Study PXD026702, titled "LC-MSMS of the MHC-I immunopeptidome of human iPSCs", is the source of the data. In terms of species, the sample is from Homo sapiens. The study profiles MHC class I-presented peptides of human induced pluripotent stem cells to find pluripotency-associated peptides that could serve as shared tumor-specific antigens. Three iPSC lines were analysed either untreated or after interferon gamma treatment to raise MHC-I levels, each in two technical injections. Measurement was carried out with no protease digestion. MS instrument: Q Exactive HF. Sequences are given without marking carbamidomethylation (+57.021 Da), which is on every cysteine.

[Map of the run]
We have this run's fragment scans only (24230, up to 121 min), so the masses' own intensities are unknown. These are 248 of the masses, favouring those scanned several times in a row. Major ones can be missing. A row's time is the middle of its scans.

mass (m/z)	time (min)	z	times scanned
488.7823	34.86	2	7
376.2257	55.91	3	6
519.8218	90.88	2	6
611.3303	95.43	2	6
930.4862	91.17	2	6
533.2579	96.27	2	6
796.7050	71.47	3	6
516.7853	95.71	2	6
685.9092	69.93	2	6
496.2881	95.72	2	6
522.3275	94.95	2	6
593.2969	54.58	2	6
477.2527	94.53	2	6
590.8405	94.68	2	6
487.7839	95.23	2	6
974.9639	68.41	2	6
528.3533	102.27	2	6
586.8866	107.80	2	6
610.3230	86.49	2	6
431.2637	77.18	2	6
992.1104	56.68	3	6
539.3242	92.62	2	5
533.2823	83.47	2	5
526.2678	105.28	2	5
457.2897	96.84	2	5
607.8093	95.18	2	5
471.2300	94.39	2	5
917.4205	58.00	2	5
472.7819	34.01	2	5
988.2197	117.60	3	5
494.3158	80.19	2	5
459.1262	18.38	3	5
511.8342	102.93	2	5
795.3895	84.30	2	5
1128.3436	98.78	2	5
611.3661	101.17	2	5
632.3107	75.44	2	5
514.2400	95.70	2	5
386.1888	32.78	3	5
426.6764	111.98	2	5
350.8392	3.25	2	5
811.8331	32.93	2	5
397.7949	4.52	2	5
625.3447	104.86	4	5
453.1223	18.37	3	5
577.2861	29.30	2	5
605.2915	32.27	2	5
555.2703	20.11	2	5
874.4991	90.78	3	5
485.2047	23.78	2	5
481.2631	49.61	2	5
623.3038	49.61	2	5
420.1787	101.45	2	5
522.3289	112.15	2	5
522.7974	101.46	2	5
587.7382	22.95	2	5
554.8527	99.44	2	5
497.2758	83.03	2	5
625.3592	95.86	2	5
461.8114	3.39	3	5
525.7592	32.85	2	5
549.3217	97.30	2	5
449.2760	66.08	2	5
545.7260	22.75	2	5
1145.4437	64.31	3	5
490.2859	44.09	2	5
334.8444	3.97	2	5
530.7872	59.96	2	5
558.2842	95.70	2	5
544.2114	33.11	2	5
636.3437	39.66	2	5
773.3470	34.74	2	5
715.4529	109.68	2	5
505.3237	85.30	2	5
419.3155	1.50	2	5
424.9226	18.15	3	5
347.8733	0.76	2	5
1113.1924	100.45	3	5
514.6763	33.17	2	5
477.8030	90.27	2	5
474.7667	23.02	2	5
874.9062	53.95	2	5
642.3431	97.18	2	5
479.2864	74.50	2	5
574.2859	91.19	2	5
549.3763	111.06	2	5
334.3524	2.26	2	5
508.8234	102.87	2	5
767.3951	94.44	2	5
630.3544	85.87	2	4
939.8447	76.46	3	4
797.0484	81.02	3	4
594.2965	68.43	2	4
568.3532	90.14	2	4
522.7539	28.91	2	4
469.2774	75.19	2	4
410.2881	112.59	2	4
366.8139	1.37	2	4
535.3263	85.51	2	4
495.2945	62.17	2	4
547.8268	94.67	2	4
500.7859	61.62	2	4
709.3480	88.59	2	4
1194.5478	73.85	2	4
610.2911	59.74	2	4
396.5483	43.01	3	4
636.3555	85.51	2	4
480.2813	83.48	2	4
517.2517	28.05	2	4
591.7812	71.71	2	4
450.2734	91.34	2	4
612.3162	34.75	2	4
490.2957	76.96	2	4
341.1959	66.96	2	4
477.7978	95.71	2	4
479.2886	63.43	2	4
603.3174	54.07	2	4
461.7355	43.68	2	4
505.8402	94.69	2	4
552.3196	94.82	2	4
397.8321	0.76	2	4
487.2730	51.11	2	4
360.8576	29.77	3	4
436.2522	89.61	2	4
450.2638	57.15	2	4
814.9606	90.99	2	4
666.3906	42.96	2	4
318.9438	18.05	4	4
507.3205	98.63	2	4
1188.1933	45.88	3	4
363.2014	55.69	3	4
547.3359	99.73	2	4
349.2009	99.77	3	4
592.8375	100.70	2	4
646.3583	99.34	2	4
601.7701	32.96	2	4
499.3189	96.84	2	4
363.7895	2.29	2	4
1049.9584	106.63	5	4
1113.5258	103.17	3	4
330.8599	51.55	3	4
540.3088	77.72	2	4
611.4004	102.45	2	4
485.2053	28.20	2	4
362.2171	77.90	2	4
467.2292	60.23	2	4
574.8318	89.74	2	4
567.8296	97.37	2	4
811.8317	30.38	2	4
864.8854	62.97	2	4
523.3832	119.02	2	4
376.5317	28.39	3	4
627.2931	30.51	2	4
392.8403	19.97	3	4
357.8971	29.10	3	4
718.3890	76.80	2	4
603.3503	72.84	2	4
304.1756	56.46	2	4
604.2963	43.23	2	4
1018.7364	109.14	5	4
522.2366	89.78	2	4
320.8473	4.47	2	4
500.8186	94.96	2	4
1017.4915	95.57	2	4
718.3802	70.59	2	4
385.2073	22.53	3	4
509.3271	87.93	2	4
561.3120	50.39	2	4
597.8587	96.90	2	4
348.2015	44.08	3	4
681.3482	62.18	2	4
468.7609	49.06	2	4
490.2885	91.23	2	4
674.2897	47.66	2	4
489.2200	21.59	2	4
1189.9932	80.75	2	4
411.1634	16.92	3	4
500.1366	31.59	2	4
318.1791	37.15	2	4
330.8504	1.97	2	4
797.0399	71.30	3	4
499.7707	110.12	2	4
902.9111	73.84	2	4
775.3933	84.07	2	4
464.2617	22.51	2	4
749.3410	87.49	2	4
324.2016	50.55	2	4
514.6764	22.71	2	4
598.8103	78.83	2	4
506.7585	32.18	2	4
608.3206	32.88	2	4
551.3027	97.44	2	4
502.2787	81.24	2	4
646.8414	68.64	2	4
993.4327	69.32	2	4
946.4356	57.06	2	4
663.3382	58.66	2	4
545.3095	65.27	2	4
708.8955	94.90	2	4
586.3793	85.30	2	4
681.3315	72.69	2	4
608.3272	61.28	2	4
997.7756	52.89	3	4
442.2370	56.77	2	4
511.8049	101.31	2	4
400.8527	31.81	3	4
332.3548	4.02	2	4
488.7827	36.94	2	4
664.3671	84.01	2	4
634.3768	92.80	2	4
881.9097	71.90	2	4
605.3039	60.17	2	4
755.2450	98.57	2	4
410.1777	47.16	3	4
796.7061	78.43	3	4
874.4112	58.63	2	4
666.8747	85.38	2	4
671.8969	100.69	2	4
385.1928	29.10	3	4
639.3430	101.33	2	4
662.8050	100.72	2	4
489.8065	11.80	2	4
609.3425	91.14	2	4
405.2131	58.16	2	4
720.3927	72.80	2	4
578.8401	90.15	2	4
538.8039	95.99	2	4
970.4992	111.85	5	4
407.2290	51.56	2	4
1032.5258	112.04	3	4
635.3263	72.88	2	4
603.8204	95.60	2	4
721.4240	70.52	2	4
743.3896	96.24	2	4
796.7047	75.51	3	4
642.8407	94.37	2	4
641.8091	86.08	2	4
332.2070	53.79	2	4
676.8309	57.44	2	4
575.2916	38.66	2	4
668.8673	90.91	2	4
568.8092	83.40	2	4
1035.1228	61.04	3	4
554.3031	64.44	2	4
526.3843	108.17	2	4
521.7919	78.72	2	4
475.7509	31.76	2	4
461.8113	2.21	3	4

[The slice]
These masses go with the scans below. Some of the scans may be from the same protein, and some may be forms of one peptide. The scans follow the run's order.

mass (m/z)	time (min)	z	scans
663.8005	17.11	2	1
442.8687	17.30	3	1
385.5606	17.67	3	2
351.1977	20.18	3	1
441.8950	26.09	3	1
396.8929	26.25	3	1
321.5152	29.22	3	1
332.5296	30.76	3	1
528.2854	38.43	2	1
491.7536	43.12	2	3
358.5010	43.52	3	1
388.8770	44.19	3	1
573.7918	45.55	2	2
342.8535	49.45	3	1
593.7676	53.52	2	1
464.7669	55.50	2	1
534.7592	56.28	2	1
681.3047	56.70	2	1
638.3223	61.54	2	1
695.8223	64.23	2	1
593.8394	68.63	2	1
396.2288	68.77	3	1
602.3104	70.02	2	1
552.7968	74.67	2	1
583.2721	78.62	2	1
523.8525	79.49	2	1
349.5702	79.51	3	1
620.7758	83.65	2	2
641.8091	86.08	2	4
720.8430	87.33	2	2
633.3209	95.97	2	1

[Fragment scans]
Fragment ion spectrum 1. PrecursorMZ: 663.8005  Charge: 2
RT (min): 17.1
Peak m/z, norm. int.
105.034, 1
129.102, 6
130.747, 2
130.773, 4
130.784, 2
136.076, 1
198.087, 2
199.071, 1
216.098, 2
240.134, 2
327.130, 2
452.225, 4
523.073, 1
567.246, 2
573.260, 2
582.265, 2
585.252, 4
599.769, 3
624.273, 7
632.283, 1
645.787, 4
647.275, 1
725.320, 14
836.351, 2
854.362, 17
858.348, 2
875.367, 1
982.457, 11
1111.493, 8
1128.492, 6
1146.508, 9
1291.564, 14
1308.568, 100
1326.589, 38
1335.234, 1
ID: QSEKETGDRNY (very high)
Fragment ions: {"136.08": "imm. Y", "198.09": "b2-H2O", "199.07": "b2-NH3", "216.10": "b2", "327.13": "b3-H2O", "452.23": "y3", "567.25": "y4", "573.26": "b10 2+", "585.25": "b5-NH3", "599.77": "y10 2+", "624.27": "y5", "725.32": "y6", "836.35": "y7-H2O", "854.36": "y7", "858.35": "b8-NH3", "875.37": "b8", "982.46": "y8", "1111.49": "y9", "1128.49": "b10-NH3", "1326.59": "precursor"}

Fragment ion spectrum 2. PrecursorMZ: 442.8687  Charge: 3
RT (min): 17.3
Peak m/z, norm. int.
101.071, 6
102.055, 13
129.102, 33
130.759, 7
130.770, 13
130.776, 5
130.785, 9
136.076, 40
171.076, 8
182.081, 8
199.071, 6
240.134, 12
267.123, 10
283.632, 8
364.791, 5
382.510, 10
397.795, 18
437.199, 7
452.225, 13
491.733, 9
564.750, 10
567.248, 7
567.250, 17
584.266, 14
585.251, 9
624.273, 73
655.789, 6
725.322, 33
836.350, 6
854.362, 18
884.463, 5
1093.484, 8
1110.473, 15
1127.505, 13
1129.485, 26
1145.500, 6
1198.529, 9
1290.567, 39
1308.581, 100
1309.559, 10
The same neutral mass as scan 1, in a different charge state and at about the same time. Shared peaks include that scan's y3, y4, y5, y6 and y7.
ID: QSEKETGDRNY (very high)
Fragment ions: {"101.07": "a1", "102.06": "imm. E", "136.08": "imm. Y", "182.08": "y1", "199.07": "b2-NH3", "452.23": "y3", "491.73": "y8 2+", "564.75": "b10-NH3 2+", "567.25": "y4", "584.27": "b5-H2O", "585.25": "b5-NH3", "624.27": "y5", "725.32": "y6", "836.35": "y7-H2O", "854.36": "y7", "1093.48": "y9-H2O", "1127.51": "b10-H2O", "1198.53": "y10"}

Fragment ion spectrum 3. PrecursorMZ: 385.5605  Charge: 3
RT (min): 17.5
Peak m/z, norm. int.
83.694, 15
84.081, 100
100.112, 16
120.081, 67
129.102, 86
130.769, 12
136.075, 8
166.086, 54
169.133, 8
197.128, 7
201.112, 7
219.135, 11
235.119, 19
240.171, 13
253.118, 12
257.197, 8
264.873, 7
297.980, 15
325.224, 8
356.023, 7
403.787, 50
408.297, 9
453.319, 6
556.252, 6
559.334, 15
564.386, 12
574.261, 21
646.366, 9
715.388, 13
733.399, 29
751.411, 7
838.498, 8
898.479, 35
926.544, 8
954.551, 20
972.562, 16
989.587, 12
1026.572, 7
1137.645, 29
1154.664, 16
ID: KKPVKPHSSF (very high)
Fragment ions: {"84.08": "imm. K-NH3", "120.08": "imm. F", "129.10": "b2 2+", "166.09": "y1", "169.13": "internal PV-CO", "197.13": "internal PV", "235.12": "internal PH", "240.17": "b2-NH3", "253.12": "y2", "257.20": "b2", "325.22": "internal KPV", "453.32": "b4", "556.25": "y5-H2O", "559.33": "internal PVKPH", "564.39": "b5-NH3", "574.26": "y5", "646.37": "internal PVKPHS", "898.48": "y8", "972.56": "b9-NH3", "989.59": "b9", "1026.57": "y9", "1154.66": "precursor"}

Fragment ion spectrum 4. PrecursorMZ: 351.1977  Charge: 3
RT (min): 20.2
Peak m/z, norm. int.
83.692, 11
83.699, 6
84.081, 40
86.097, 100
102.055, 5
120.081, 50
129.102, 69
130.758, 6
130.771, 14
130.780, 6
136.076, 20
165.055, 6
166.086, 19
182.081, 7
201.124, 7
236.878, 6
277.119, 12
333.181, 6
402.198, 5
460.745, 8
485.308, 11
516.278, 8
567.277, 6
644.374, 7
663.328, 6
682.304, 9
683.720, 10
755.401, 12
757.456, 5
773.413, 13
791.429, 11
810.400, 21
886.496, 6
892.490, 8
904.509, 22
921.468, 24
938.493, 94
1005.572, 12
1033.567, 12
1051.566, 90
ID: IKKDSGKEF (very high)
Fragment ions: {"84.08": "imm. K-NH3", "86.10": "imm. L/I", "102.06": "imm. E", "120.08": "imm. F", "166.09": "y1", "277.12": "y2-H2O", "402.20": "internal SGKE", "460.75": "y8-H2O 2+", "485.31": "b4", "567.28": "y5", "682.30": "y6", "757.46": "b7", "810.40": "y7", "886.50": "b8", "921.47": "y8-NH3", "938.49": "y8"}

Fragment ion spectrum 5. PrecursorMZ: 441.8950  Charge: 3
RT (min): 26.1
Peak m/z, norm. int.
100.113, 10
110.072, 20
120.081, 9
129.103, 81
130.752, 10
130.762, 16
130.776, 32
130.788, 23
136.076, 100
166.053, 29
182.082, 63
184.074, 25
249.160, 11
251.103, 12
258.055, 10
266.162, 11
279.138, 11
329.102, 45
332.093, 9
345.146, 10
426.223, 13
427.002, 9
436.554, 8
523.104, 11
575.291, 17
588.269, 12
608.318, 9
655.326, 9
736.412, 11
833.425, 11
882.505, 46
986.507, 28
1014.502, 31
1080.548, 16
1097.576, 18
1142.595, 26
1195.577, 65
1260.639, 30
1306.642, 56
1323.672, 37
ID: KHKENVKDYY (very high)
Fragment ions: {"110.07": "imm. H", "136.08": "imm. Y", "182.08": "y1", "266.16": "b2", "345.15": "y2", "588.27": "y4", "736.41": "b6", "1142.60": "b9", "1195.58": "y9", "1323.67": "precursor"}

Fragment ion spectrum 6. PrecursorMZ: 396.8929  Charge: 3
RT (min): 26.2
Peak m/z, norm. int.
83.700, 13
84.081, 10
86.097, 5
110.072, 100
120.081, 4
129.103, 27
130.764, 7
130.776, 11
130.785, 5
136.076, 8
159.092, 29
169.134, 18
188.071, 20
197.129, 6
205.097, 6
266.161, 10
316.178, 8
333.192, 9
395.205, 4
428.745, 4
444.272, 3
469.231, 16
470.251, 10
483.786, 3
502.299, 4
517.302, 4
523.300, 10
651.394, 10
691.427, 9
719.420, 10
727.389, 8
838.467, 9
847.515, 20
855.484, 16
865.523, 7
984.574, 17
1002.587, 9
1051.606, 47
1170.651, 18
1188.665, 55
ID: HPVKSGIHKW (very high)
Fragment ions: {"84.08": "imm. K-NH3", "86.10": "imm. L/I", "110.07": "imm. H", "159.09": "imm. W", "169.13": "internal PV-CO", "197.13": "internal PV", "205.10": "y1", "266.16": "internal HK", "316.18": "b3-H2O", "333.19": "y2", "395.21": "internal SGIH", "428.75": "b8 2+", "444.27": "b4-H2O", "470.25": "y3", "483.79": "b9-H2O 2+", "517.30": "y9-H2O 2+", "691.43": "a7", "719.42": "b7", "727.39": "y6", "838.47": "b8-H2O", "855.48": "y7", "984.57": "b9", "1051.61": "y9", "1188.67": "precursor"}

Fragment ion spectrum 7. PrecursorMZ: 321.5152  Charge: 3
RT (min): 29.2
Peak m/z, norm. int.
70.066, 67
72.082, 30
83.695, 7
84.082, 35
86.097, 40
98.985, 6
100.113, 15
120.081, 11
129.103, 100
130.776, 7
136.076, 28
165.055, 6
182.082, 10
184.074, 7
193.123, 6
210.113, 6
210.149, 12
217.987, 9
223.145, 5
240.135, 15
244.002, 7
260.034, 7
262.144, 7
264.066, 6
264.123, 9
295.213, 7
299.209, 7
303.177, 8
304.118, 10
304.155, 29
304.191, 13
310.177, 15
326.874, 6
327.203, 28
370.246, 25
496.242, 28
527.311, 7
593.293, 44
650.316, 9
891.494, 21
ID: AKLGPGEKY (very high)
Fragment ions: {"70.07": "imm. P", "84.08": "imm. K-NH3", "86.10": "imm. L/I", "136.08": "imm. Y", "182.08": "y1", "295.21": "b3-H2O", "299.21": "internal KLG", "310.18": "y2", "370.25": "b4", "496.24": "y4", "593.29": "y5", "650.32": "y6", "891.49": "y8"}

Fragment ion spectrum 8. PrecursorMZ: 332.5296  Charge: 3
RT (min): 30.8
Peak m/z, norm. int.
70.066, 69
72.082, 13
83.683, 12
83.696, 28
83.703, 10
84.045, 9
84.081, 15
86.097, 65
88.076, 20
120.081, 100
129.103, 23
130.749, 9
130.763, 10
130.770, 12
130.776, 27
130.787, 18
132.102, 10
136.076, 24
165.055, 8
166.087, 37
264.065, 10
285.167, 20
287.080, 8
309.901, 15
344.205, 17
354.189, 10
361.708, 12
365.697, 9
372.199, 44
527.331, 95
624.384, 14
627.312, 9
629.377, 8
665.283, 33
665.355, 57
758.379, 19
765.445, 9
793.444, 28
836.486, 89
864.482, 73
ID: RQSPPRAAL (very high)
Fragment ions: {"70.07": "imm. P", "84.05": "imm. Q-NH3", "86.10": "imm. L/I", "132.10": "y1", "285.17": "b2", "344.21": "a3", "354.19": "b3-H2O", "361.71": "b6 2+", "372.20": "b3", "527.33": "y5", "624.38": "y6", "765.45": "a7", "793.44": "b7", "836.49": "a8", "864.48": "b8"}

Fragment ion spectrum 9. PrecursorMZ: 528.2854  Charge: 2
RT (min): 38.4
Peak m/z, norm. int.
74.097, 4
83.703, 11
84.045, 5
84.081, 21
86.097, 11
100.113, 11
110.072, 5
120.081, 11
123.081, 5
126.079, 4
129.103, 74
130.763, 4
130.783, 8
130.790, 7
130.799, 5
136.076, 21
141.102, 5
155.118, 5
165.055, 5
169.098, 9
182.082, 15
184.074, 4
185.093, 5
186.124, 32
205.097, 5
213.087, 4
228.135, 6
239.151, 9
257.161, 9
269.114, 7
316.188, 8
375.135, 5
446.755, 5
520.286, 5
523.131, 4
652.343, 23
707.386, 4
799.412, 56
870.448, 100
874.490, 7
ID: GKAFTRVNY (very high)
Fragment ions: {"84.08": "imm. K-NH3", "120.08": "imm. F", "136.08": "imm. Y", "169.10": "b2-NH3", "182.08": "y1", "186.12": "b2", "239.15": "b3-H2O", "257.16": "b3", "652.34": "y5", "799.41": "y6", "870.45": "y7", "874.49": "b8"}

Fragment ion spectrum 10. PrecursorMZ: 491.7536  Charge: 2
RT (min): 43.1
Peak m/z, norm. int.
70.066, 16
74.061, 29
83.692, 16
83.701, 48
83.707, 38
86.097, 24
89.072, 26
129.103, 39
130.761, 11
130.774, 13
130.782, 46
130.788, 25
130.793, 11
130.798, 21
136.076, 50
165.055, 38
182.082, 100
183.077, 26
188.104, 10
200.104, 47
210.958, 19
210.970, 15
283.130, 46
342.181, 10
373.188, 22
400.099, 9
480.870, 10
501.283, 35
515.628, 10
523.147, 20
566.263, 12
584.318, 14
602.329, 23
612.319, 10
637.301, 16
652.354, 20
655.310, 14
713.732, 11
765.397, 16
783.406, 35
ID: AQKPFGATY (very high)
Fragment ions: {"70.07": "imm. P", "74.06": "imm. T", "136.08": "imm. Y", "182.08": "y1", "183.08": "b2-NH3", "200.10": "b2", "283.13": "y2", "342.18": "b7-NH3 2+", "373.19": "internal PFGA", "501.28": "internal QKPF", "612.32": "b6-NH3", "637.30": "y6-H2O", "655.31": "y6", "765.40": "y7-H2O", "783.41": "y7"}

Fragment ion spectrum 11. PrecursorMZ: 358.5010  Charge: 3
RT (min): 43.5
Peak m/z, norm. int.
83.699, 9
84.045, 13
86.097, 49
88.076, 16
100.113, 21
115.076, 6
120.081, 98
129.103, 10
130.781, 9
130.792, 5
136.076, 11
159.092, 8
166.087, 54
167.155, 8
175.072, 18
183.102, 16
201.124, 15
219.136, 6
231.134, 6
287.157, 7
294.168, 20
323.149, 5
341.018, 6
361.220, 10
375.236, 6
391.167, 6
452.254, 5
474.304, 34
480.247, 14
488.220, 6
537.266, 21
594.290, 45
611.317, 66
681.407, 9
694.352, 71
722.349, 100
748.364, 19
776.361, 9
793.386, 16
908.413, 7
ID: RHWGGQADF (very high)
Fragment ions: {"84.05": "imm. Q-NH3", "120.08": "imm. F", "159.09": "imm. W", "166.09": "y1", "294.17": "b2", "452.25": "a3", "480.25": "b3", "537.27": "b4", "594.29": "b5", "694.35": "a6", "722.35": "b6", "776.36": "b7-NH3", "793.39": "b7", "908.41": "b8"}

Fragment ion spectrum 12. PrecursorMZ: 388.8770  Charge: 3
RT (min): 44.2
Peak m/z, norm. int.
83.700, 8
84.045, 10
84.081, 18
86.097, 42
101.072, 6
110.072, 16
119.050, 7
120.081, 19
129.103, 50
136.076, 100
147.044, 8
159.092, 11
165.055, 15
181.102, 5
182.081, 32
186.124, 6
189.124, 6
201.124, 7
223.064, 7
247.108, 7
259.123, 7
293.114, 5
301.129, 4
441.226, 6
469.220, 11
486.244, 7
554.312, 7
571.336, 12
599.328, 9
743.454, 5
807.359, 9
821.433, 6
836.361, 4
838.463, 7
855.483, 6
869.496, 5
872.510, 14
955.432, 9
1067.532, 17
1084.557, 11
ID: GKWNLKQQY (very high)
Fragment ions: {"84.05": "imm. Q-NH3", "84.08": "imm. K-NH3", "86.10": "imm. L/I", "101.07": "imm. Q", "136.08": "imm. Y", "159.09": "imm. W", "182.08": "y1", "186.12": "b2", "293.11": "y2-NH3", "301.13": "internal WN", "469.22": "b4-NH3", "486.24": "b4", "554.31": "y8 2+", "571.34": "a5", "599.33": "b5", "838.46": "b7-NH3", "855.48": "b7"}

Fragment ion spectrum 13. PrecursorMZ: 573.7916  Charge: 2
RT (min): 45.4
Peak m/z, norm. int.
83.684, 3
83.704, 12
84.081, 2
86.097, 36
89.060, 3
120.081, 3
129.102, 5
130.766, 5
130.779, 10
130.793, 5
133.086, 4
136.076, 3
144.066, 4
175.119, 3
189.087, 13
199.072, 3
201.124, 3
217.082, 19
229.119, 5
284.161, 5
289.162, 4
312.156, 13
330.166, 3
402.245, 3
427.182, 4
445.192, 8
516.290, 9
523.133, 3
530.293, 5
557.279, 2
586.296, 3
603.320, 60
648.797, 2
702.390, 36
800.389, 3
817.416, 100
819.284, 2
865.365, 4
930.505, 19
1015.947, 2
ID: DTIDVSNLNR (very high)
Fragment ions: {"86.10": "imm. L/I", "175.12": "y1", "189.09": "a2", "199.07": "b2-H2O", "201.12": "internal ID-CO", "217.08": "b2", "229.12": "internal ID", "289.16": "y2", "312.16": "b3-H2O", "330.17": "b3", "402.25": "y3", "427.18": "b4-H2O", "445.19": "b4", "516.29": "y4", "586.30": "y5-NH3", "603.32": "y5", "702.39": "y6", "800.39": "y7-NH3", "817.42": "y7", "930.51": "y8"}

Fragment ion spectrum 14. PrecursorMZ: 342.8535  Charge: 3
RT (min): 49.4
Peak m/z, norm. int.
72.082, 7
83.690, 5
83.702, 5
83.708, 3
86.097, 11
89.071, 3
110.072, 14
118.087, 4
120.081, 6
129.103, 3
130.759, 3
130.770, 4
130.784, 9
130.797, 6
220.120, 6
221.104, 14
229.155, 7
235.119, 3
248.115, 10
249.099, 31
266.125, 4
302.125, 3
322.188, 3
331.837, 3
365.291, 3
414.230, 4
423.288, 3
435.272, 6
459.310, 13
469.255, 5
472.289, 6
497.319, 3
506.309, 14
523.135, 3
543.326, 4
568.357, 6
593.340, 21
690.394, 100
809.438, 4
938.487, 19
ID: AQHPSALRF (very high)
Fragment ions: {"86.10": "imm. L/I", "110.07": "imm. H", "120.08": "imm. F", "235.12": "internal HP", "266.13": "internal QH", "322.19": "y2", "414.23": "y7 2+", "435.27": "y3", "469.26": "y8-H2O 2+", "506.31": "y4", "593.34": "y5", "690.39": "y6", "809.44": "y7-H2O", "938.49": "y8-NH3"}

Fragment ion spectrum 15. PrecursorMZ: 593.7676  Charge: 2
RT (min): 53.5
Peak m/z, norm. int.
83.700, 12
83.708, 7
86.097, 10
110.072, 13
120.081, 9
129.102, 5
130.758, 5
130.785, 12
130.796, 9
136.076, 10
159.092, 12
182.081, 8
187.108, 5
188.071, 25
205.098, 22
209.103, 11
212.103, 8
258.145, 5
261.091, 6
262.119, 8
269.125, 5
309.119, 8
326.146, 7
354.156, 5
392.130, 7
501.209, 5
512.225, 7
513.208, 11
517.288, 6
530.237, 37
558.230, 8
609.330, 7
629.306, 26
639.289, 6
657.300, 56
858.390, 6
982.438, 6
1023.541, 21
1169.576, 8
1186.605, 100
ID: HAYEGVPNGGW (very high)
Fragment ions: {"110.07": "imm. H", "136.08": "imm. Y", "159.09": "imm. W", "205.10": "y1", "209.10": "b2", "212.10": "internal PN", "262.12": "y2", "269.13": "internal PNG", "326.15": "internal PNGG", "354.16": "b3-H2O", "501.21": "b4", "513.21": "y5-NH3", "530.24": "y5", "558.23": "b5", "629.31": "y6", "639.29": "b6-H2O", "657.30": "b6", "982.44": "b10"}

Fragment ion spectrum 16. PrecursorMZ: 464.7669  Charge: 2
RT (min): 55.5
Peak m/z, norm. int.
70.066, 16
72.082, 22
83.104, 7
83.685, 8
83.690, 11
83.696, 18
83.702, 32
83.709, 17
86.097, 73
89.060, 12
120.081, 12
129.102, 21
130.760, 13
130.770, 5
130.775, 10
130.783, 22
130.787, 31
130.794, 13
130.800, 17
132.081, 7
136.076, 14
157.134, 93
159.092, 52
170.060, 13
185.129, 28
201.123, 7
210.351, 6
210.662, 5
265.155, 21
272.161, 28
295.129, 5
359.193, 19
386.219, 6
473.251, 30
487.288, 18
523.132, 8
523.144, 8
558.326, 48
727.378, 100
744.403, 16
ID: ALWAKSPGV (very high)
Fragment ions: {"70.07": "imm. P", "72.08": "imm. V", "86.10": "imm. L/I", "157.13": "a2", "159.09": "imm. W", "185.13": "b2", "272.16": "y3", "359.19": "y4", "386.22": "internal WAK", "473.25": "internal WAKS", "487.29": "y5", "558.33": "y6", "727.38": "y7-NH3", "744.40": "y7"}

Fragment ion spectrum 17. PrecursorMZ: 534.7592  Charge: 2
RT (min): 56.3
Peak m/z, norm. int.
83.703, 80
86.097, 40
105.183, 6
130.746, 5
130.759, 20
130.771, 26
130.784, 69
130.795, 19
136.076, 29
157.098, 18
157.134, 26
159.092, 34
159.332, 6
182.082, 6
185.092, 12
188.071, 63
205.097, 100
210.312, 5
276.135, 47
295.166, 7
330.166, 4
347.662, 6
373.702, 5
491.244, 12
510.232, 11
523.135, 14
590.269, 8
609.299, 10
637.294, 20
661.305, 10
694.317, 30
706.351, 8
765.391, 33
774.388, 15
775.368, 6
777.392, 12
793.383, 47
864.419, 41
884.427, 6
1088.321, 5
ID: SPESHVGVAW (very high)
Fragment ions: {"157.10": "a2", "159.09": "imm. W", "185.09": "b2", "205.10": "y1", "276.14": "y2", "347.66": "b7 2+", "491.24": "y9 2+", "609.30": "a6", "637.29": "b6", "694.32": "b7", "765.39": "a8", "775.37": "b8-H2O", "793.38": "b8", "864.42": "b9", "884.43": "y8"}

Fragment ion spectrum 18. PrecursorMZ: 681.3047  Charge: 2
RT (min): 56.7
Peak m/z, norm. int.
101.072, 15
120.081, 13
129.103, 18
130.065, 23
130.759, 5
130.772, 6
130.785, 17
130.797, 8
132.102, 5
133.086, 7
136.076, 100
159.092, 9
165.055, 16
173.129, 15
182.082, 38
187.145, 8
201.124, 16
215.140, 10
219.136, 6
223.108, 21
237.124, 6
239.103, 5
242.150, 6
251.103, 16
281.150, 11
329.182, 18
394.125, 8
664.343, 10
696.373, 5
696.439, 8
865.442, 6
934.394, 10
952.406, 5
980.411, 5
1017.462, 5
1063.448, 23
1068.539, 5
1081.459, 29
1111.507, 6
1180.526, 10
ID: YSDDGQKWTVY (very high)
Fragment ions: {"101.07": "imm. Q", "136.08": "imm. Y", "159.09": "imm. W", "173.13": "internal TV-CO", "182.08": "y1", "201.12": "internal TV", "223.11": "a2", "251.10": "b2", "281.15": "y2", "696.37": "y5", "980.41": "b8", "1063.45": "b9-H2O", "1081.46": "b9", "1111.51": "y9", "1180.53": "b10"}

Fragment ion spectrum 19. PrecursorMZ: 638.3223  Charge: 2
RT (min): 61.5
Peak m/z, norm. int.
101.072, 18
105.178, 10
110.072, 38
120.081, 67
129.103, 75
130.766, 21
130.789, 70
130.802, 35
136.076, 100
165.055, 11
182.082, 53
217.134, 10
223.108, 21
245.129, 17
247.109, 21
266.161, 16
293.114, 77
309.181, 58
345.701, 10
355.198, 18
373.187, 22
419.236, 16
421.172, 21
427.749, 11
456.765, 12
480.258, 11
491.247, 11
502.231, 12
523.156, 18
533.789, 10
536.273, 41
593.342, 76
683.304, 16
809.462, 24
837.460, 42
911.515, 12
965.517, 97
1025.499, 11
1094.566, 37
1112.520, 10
ID: HKVDLPFQEY (very high)
Fragment ions: {"101.07": "imm. Q", "110.07": "imm. H", "120.08": "imm. F", "136.08": "imm. Y", "182.08": "y1", "217.13": "internal PF-CO", "245.13": "internal PF", "266.16": "b2", "293.11": "y2-H2O", "345.70": "b6 2+", "373.19": "internal PFQ", "419.24": "b7 2+", "421.17": "y3-H2O", "480.26": "b4", "502.23": "internal PFQE", "593.34": "b5", "683.30": "y5", "837.46": "b7", "965.52": "b8", "1094.57": "b9"}

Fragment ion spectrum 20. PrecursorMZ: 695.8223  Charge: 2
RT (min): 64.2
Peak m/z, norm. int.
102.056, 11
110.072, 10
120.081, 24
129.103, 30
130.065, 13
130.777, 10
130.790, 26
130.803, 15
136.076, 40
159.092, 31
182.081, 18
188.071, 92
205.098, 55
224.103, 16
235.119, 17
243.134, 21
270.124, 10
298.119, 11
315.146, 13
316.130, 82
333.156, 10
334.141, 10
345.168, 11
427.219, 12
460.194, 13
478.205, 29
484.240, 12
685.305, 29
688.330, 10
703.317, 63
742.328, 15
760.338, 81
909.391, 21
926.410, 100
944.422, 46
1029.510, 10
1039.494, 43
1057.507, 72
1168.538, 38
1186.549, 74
ID: HPQDPQGPSLEW (very high)
Fragment ions: {"102.06": "imm. E", "110.07": "imm. H", "159.09": "imm. W", "205.10": "y1", "235.12": "b2", "243.13": "internal LE", "316.13": "y2-H2O", "334.14": "y2", "345.17": "b3-H2O", "427.22": "internal PSLE", "460.19": "b4-H2O", "478.21": "b4", "685.31": "b6-H2O", "688.33": "y6", "703.32": "b6", "742.33": "b7-H2O", "760.34": "b7", "926.41": "b9-H2O", "944.42": "b9", "1029.51": "a10", "1039.49": "b10-H2O", "1057.51": "b10", "1168.54": "b11-H2O", "1186.55": "b11"}

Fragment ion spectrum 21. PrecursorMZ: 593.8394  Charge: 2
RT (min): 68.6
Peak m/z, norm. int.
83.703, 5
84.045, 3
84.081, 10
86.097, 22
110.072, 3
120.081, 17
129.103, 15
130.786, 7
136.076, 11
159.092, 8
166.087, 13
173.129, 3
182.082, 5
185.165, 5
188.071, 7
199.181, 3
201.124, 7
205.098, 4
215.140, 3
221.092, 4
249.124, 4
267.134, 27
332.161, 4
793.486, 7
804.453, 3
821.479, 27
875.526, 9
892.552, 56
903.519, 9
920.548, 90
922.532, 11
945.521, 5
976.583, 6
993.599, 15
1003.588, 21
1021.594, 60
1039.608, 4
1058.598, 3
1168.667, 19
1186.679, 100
ID: KKRGFGFVTF (high)
Fragment ions: {"84.08": "imm. K-NH3", "120.08": "imm. F", "166.09": "y1", "173.13": "internal VT-CO", "201.12": "internal VT", "205.10": "internal GF", "249.12": "y2-H2O", "267.13": "y2", "793.49": "a7", "804.45": "b7-NH3", "821.48": "b7", "892.55": "a8", "903.52": "b8-NH3", "920.55": "b8", "993.60": "a9", "1003.59": "b9-H2O", "1021.59": "b9", "1186.68": "precursor"}

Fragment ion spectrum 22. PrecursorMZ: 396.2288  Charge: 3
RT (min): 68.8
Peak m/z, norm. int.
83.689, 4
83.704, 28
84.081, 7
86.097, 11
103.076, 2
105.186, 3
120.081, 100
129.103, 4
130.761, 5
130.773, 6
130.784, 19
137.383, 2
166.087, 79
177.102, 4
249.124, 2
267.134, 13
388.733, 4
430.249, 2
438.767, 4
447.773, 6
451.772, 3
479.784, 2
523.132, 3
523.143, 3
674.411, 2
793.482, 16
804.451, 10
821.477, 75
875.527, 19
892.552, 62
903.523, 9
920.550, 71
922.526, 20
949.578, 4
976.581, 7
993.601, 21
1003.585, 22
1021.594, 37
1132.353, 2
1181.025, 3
The same neutral mass as scan 21, at another charge and at about the same time. The peaks in common include scan 21's b7, b8, b9, y1 and y2.
ID: KKRGFGFVTF (very high)
Fragment ions: {"84.08": "imm. K-NH3", "120.08": "imm. F", "129.10": "b2 2+", "166.09": "y1", "249.12": "y2-H2O", "267.13": "y2", "451.77": "b8-H2O 2+", "674.41": "b6", "793.48": "a7", "804.45": "b7-NH3", "821.48": "b7", "892.55": "a8", "903.52": "b8-NH3", "920.55": "b8", "993.60": "a9", "1003.59": "b9-H2O", "1021.59": "b9"}

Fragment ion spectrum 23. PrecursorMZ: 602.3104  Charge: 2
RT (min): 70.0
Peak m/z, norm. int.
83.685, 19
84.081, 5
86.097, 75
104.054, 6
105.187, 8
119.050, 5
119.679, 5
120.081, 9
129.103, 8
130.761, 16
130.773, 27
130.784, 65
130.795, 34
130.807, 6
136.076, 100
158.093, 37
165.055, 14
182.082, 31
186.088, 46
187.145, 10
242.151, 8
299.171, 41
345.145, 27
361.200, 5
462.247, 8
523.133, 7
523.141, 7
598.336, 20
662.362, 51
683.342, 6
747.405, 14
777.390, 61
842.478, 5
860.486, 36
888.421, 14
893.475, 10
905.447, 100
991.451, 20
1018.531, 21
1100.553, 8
ID: NAIQDSLTRW (very high)
Fragment ions: {"86.10": "imm. L/I", "158.09": "a2", "186.09": "b2", "242.15": "internal IQ", "299.17": "b3", "361.20": "y2", "462.25": "y3", "662.36": "y5", "777.39": "y6", "888.42": "y7-NH3", "905.45": "y7", "1018.53": "y8"}

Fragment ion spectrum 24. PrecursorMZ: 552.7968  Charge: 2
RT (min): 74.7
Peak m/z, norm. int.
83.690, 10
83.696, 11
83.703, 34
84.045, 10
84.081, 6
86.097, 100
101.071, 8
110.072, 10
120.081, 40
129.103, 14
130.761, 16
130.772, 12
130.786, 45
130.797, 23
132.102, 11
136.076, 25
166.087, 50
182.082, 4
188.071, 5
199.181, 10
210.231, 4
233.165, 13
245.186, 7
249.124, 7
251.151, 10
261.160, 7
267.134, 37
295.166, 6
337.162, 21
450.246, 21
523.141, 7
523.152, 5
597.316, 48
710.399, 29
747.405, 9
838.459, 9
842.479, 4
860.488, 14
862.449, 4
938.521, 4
ID: AQHLFIQTF (very high)
Fragment ions: {"84.05": "imm. Q-NH3", "86.10": "imm. L/I", "101.07": "imm. Q", "110.07": "imm. H", "120.08": "imm. F", "166.09": "y1", "233.17": "internal LF-CO", "249.12": "y2-H2O", "251.15": "internal HL", "261.16": "internal LF", "267.13": "y2", "337.16": "b3", "450.25": "b4", "597.32": "b5", "710.40": "b6", "838.46": "b7"}

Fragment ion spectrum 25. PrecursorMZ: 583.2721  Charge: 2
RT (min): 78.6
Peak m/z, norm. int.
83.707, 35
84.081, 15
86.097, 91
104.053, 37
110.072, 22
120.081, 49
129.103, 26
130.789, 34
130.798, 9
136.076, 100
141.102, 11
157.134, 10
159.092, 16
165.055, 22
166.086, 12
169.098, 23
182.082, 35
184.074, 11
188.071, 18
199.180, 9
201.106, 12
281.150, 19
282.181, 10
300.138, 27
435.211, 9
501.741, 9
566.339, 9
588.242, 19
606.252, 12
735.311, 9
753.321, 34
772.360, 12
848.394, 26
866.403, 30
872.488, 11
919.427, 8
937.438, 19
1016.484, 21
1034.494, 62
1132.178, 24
ID: MPALFSDHTF (very high)
Fragment ions: {"86.10": "imm. L/I", "104.05": "imm. M", "110.07": "imm. H", "120.08": "imm. F", "141.10": "internal PA-CO", "166.09": "y1", "169.10": "internal PA", "201.11": "a2", "282.18": "internal PAL", "300.14": "b3", "588.24": "y5-H2O", "606.25": "y5", "735.31": "y6-H2O", "753.32": "y6", "848.39": "y7-H2O", "866.40": "y7", "919.43": "y8-H2O", "937.44": "y8", "1016.48": "y9-H2O", "1034.49": "y9"}

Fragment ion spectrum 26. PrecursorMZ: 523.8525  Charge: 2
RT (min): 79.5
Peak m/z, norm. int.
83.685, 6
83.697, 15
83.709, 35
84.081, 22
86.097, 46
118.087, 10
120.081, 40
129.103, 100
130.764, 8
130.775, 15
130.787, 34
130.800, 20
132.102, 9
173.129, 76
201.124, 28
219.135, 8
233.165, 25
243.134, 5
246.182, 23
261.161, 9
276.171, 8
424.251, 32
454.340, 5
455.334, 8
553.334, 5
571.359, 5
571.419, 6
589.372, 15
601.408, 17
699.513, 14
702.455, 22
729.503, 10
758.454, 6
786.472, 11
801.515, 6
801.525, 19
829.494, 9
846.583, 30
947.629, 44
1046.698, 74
ID: SLFKLIVKV (very high)
Fragment ions: {"84.08": "imm. K-NH3", "86.10": "imm. L/I", "118.09": "y1", "120.08": "imm. F", "173.13": "a2", "201.12": "b2", "246.18": "y2", "454.34": "internal KLIV", "571.36": "b5-H2O", "571.42": "y5", "589.37": "b5", "699.51": "y6", "702.46": "b6", "801.53": "b7", "846.58": "y7", "1046.70": "precursor"}

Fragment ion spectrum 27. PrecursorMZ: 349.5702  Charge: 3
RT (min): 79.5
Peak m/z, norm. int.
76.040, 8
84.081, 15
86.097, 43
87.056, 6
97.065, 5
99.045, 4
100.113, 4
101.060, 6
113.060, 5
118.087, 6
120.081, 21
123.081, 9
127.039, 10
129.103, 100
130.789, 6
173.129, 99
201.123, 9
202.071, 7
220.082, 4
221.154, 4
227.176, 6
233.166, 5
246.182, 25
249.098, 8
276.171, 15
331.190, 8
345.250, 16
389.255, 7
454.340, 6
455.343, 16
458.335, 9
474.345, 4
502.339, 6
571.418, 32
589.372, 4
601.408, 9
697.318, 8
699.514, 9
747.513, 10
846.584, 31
Same neutral mass as scan 26, at another charge and at about the same time. Recurring here: scan 26's b2, b5, y1, y2, y5, y6 and y7.
ID: SLFKLIVKV (very high)
Fragment ions: {"84.08": "imm. K-NH3", "86.10": "imm. L/I", "118.09": "y1", "120.08": "imm. F", "173.13": "y3 2+", "201.12": "b2", "227.18": "internal LI", "246.18": "y2", "276.17": "internal FK", "345.25": "y3", "389.26": "internal LFK", "454.34": "internal KLIV", "458.34": "y4", "502.34": "internal LFKL", "571.42": "y5", "589.37": "b5", "699.51": "y6", "846.58": "y7"}

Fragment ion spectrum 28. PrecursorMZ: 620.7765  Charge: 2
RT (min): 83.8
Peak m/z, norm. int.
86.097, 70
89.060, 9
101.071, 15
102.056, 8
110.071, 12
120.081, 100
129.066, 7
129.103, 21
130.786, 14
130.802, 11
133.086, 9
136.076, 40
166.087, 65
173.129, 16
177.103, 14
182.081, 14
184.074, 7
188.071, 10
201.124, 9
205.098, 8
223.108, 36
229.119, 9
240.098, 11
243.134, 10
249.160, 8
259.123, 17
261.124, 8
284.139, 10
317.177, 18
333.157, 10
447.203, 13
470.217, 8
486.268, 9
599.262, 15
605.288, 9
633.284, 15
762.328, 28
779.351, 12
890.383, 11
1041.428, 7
ID: YPWWEQQGF (very high)
Fragment ions: {"101.07": "imm. Q", "102.06": "imm. E", "120.08": "imm. F", "136.08": "imm. Y", "166.09": "y1", "205.10": "y2-H2O", "223.11": "y2", "261.12": "b2", "284.14": "internal PW", "333.16": "y3-H2O", "447.20": "b3", "470.22": "internal PWW", "599.26": "internal PWWE", "605.29": "a4", "633.28": "b4", "762.33": "b5", "890.38": "b6"}

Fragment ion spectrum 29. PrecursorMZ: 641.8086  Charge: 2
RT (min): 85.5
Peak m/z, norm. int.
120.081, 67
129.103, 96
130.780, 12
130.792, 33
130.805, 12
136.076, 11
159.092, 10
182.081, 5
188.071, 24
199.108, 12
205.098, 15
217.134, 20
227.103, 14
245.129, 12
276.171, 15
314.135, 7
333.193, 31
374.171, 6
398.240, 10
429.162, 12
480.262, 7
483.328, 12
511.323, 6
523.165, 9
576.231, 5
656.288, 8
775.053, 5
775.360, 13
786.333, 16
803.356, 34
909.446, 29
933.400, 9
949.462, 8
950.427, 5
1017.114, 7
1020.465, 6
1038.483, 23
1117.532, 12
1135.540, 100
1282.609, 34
ID: FPESDNLFKW (very high)
Fragment ions: {"120.08": "imm. F", "159.09": "imm. W", "199.11": "internal PE-CO", "205.10": "y1", "217.13": "a2", "227.10": "internal PE", "245.13": "b2", "276.17": "internal FK", "314.14": "internal PES", "333.19": "y2", "374.17": "b3", "429.16": "internal PESD", "480.26": "y3", "576.23": "b5", "656.29": "internal PESDNL", "775.36": "a7", "786.33": "b7-NH3", "803.36": "b7", "909.45": "y7", "933.40": "b8-NH3", "950.43": "b8", "1038.48": "y8", "1117.53": "y9-H2O", "1135.54": "y9", "1282.61": "precursor"}

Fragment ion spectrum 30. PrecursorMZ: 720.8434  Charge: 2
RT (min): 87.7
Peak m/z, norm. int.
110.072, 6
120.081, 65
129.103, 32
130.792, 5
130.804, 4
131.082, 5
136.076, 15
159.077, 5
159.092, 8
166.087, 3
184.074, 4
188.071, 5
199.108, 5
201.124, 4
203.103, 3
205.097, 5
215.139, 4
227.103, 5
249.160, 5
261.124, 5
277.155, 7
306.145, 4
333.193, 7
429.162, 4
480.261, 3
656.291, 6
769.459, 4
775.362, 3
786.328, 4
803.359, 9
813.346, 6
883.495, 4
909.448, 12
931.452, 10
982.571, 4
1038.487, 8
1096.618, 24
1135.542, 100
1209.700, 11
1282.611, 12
Compared with scan 29, this peptide measures about 158.07 Da heavier. Shared peaks include scan 29's y1, y2, y3, y7, y8 and y9.
ID: SAFPESDNLFKW (very high)
Fragment ions: {"120.08": "imm. F", "131.08": "a2", "159.08": "b2", "159.09": "imm. W", "199.11": "internal PE-CO", "205.10": "y1", "227.10": "internal PE", "306.15": "b3", "333.19": "y2", "429.16": "internal PESD", "480.26": "y3", "656.29": "internal PESDNL", "909.45": "y7", "1038.49": "y8", "1135.54": "y9", "1282.61": "y10"}

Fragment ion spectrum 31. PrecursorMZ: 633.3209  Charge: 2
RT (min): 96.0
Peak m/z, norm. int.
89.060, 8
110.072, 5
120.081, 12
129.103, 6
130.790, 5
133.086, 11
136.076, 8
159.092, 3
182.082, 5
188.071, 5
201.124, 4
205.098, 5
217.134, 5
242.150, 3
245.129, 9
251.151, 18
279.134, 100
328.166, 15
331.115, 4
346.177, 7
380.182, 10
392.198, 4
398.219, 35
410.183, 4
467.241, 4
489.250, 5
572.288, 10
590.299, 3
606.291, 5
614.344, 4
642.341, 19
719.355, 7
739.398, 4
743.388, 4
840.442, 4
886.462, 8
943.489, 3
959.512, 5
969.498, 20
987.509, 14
ID: IHFPFPFTPY (very high)
Fragment ions: {"110.07": "imm. H", "120.08": "imm. F", "136.08": "imm. Y", "182.08": "y1", "217.13": "internal FP-CO", "245.13": "internal FP", "251.15": "b2", "279.13": "y2", "328.17": "internal PFT-H2O", "346.18": "internal PFT", "380.18": "y3", "392.20": "internal FPF", "398.22": "b3", "489.25": "internal FPFP", "590.30": "internal PFPFT", "606.29": "y5-H2O", "614.34": "a5", "642.34": "b5", "739.40": "b6", "886.46": "b7", "959.51": "a8", "969.50": "b8-H2O", "987.51": "b8"}

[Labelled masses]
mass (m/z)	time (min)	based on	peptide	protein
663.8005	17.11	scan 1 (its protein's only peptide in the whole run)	QSEKETGDRNY	GLS2 (rests on one peptide)
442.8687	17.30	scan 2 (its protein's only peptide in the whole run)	QSEKETGDRNY	GLS2 (rests on one peptide)
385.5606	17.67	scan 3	KKPVKPHSSF	PRRC2C
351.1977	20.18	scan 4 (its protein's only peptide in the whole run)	IKKDSGKEF	STK17A (rests on one peptide)
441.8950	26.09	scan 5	KHKENVKDYY	SNRPC
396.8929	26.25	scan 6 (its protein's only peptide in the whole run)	HPVKSGIHKW	RRP7A (rests on one peptide)
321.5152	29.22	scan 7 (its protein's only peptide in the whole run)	AKLGPGEKY	RCAN2 (rests on one peptide)
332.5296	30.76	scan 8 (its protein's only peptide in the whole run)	RQSPPRAAL	KIAA0319L (rests on one peptide)
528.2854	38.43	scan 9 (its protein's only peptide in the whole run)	GKAFTRVNY	ZNF331 (rests on one peptide)
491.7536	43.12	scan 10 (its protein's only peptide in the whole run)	AQKPFGATY	DEPDC7 (rests on one peptide)
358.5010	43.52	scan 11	RHWGGQADF	BRAT1
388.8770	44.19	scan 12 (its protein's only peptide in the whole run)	GKWNLKQQY	CCNB2 (rests on one peptide)
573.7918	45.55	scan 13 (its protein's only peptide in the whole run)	DTIDVSNLNR	UBA2 (or a close relative) (rests on one peptide)
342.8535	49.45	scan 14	AQHPSALRF	BRAT1
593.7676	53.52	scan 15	HAYEGVPNGGW	ARAP1
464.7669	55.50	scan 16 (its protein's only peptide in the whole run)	ALWAKSPGV	QPRT (rests on one peptide)
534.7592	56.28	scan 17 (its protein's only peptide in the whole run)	SPESHVGVAW	CBS (rests on one peptide)
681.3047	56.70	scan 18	YSDDGQKWTVY	DCBLD2
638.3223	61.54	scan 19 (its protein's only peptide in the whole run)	HKVDLPFQEY	JMJD8 (rests on one peptide)
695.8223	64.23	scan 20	HPQDPQGPSLEW	NDUFA3
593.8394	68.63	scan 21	KKRGFGFVTF	HNRNPA2B1
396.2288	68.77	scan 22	KKRGFGFVTF	HNRNPA2B1
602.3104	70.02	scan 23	NAIQDSLTRW	VARS1
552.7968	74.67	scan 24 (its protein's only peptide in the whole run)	AQHLFIQTF	RRP1B (rests on one peptide)
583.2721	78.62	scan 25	MPALFSDHTF	INTS4
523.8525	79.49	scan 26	SLFKLIVKV	RIF1
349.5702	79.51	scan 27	SLFKLIVKV	RIF1
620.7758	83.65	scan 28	YPWWEQQGF	VARS1
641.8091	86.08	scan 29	FPESDNLFKW	UBE2C
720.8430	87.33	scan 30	SAFPESDNLFKW	UBE2C
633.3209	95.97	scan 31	IHFPFPFTPY	DDX11L8 (or a close relative)

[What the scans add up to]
- Scans 11 and 14: 2 peptides of Integrator complex assembly factor BRAT1 (BRAT1, Q6PJG6). These scans cover residues 131-139 and 529-537 of its 821 residues.
- Scans 23 and 28: 2 peptides of Valine--tRNA ligase (VARS1, P26640). These scans cover residues 310-318 and 358-367 of its 1264 residues.
- Scans 29 and 30: 2 peptides of Ubiquitin-conjugating enzyme E2 C (UBE2C, O00762). These scans cover residues 51-62 of its 179 residues.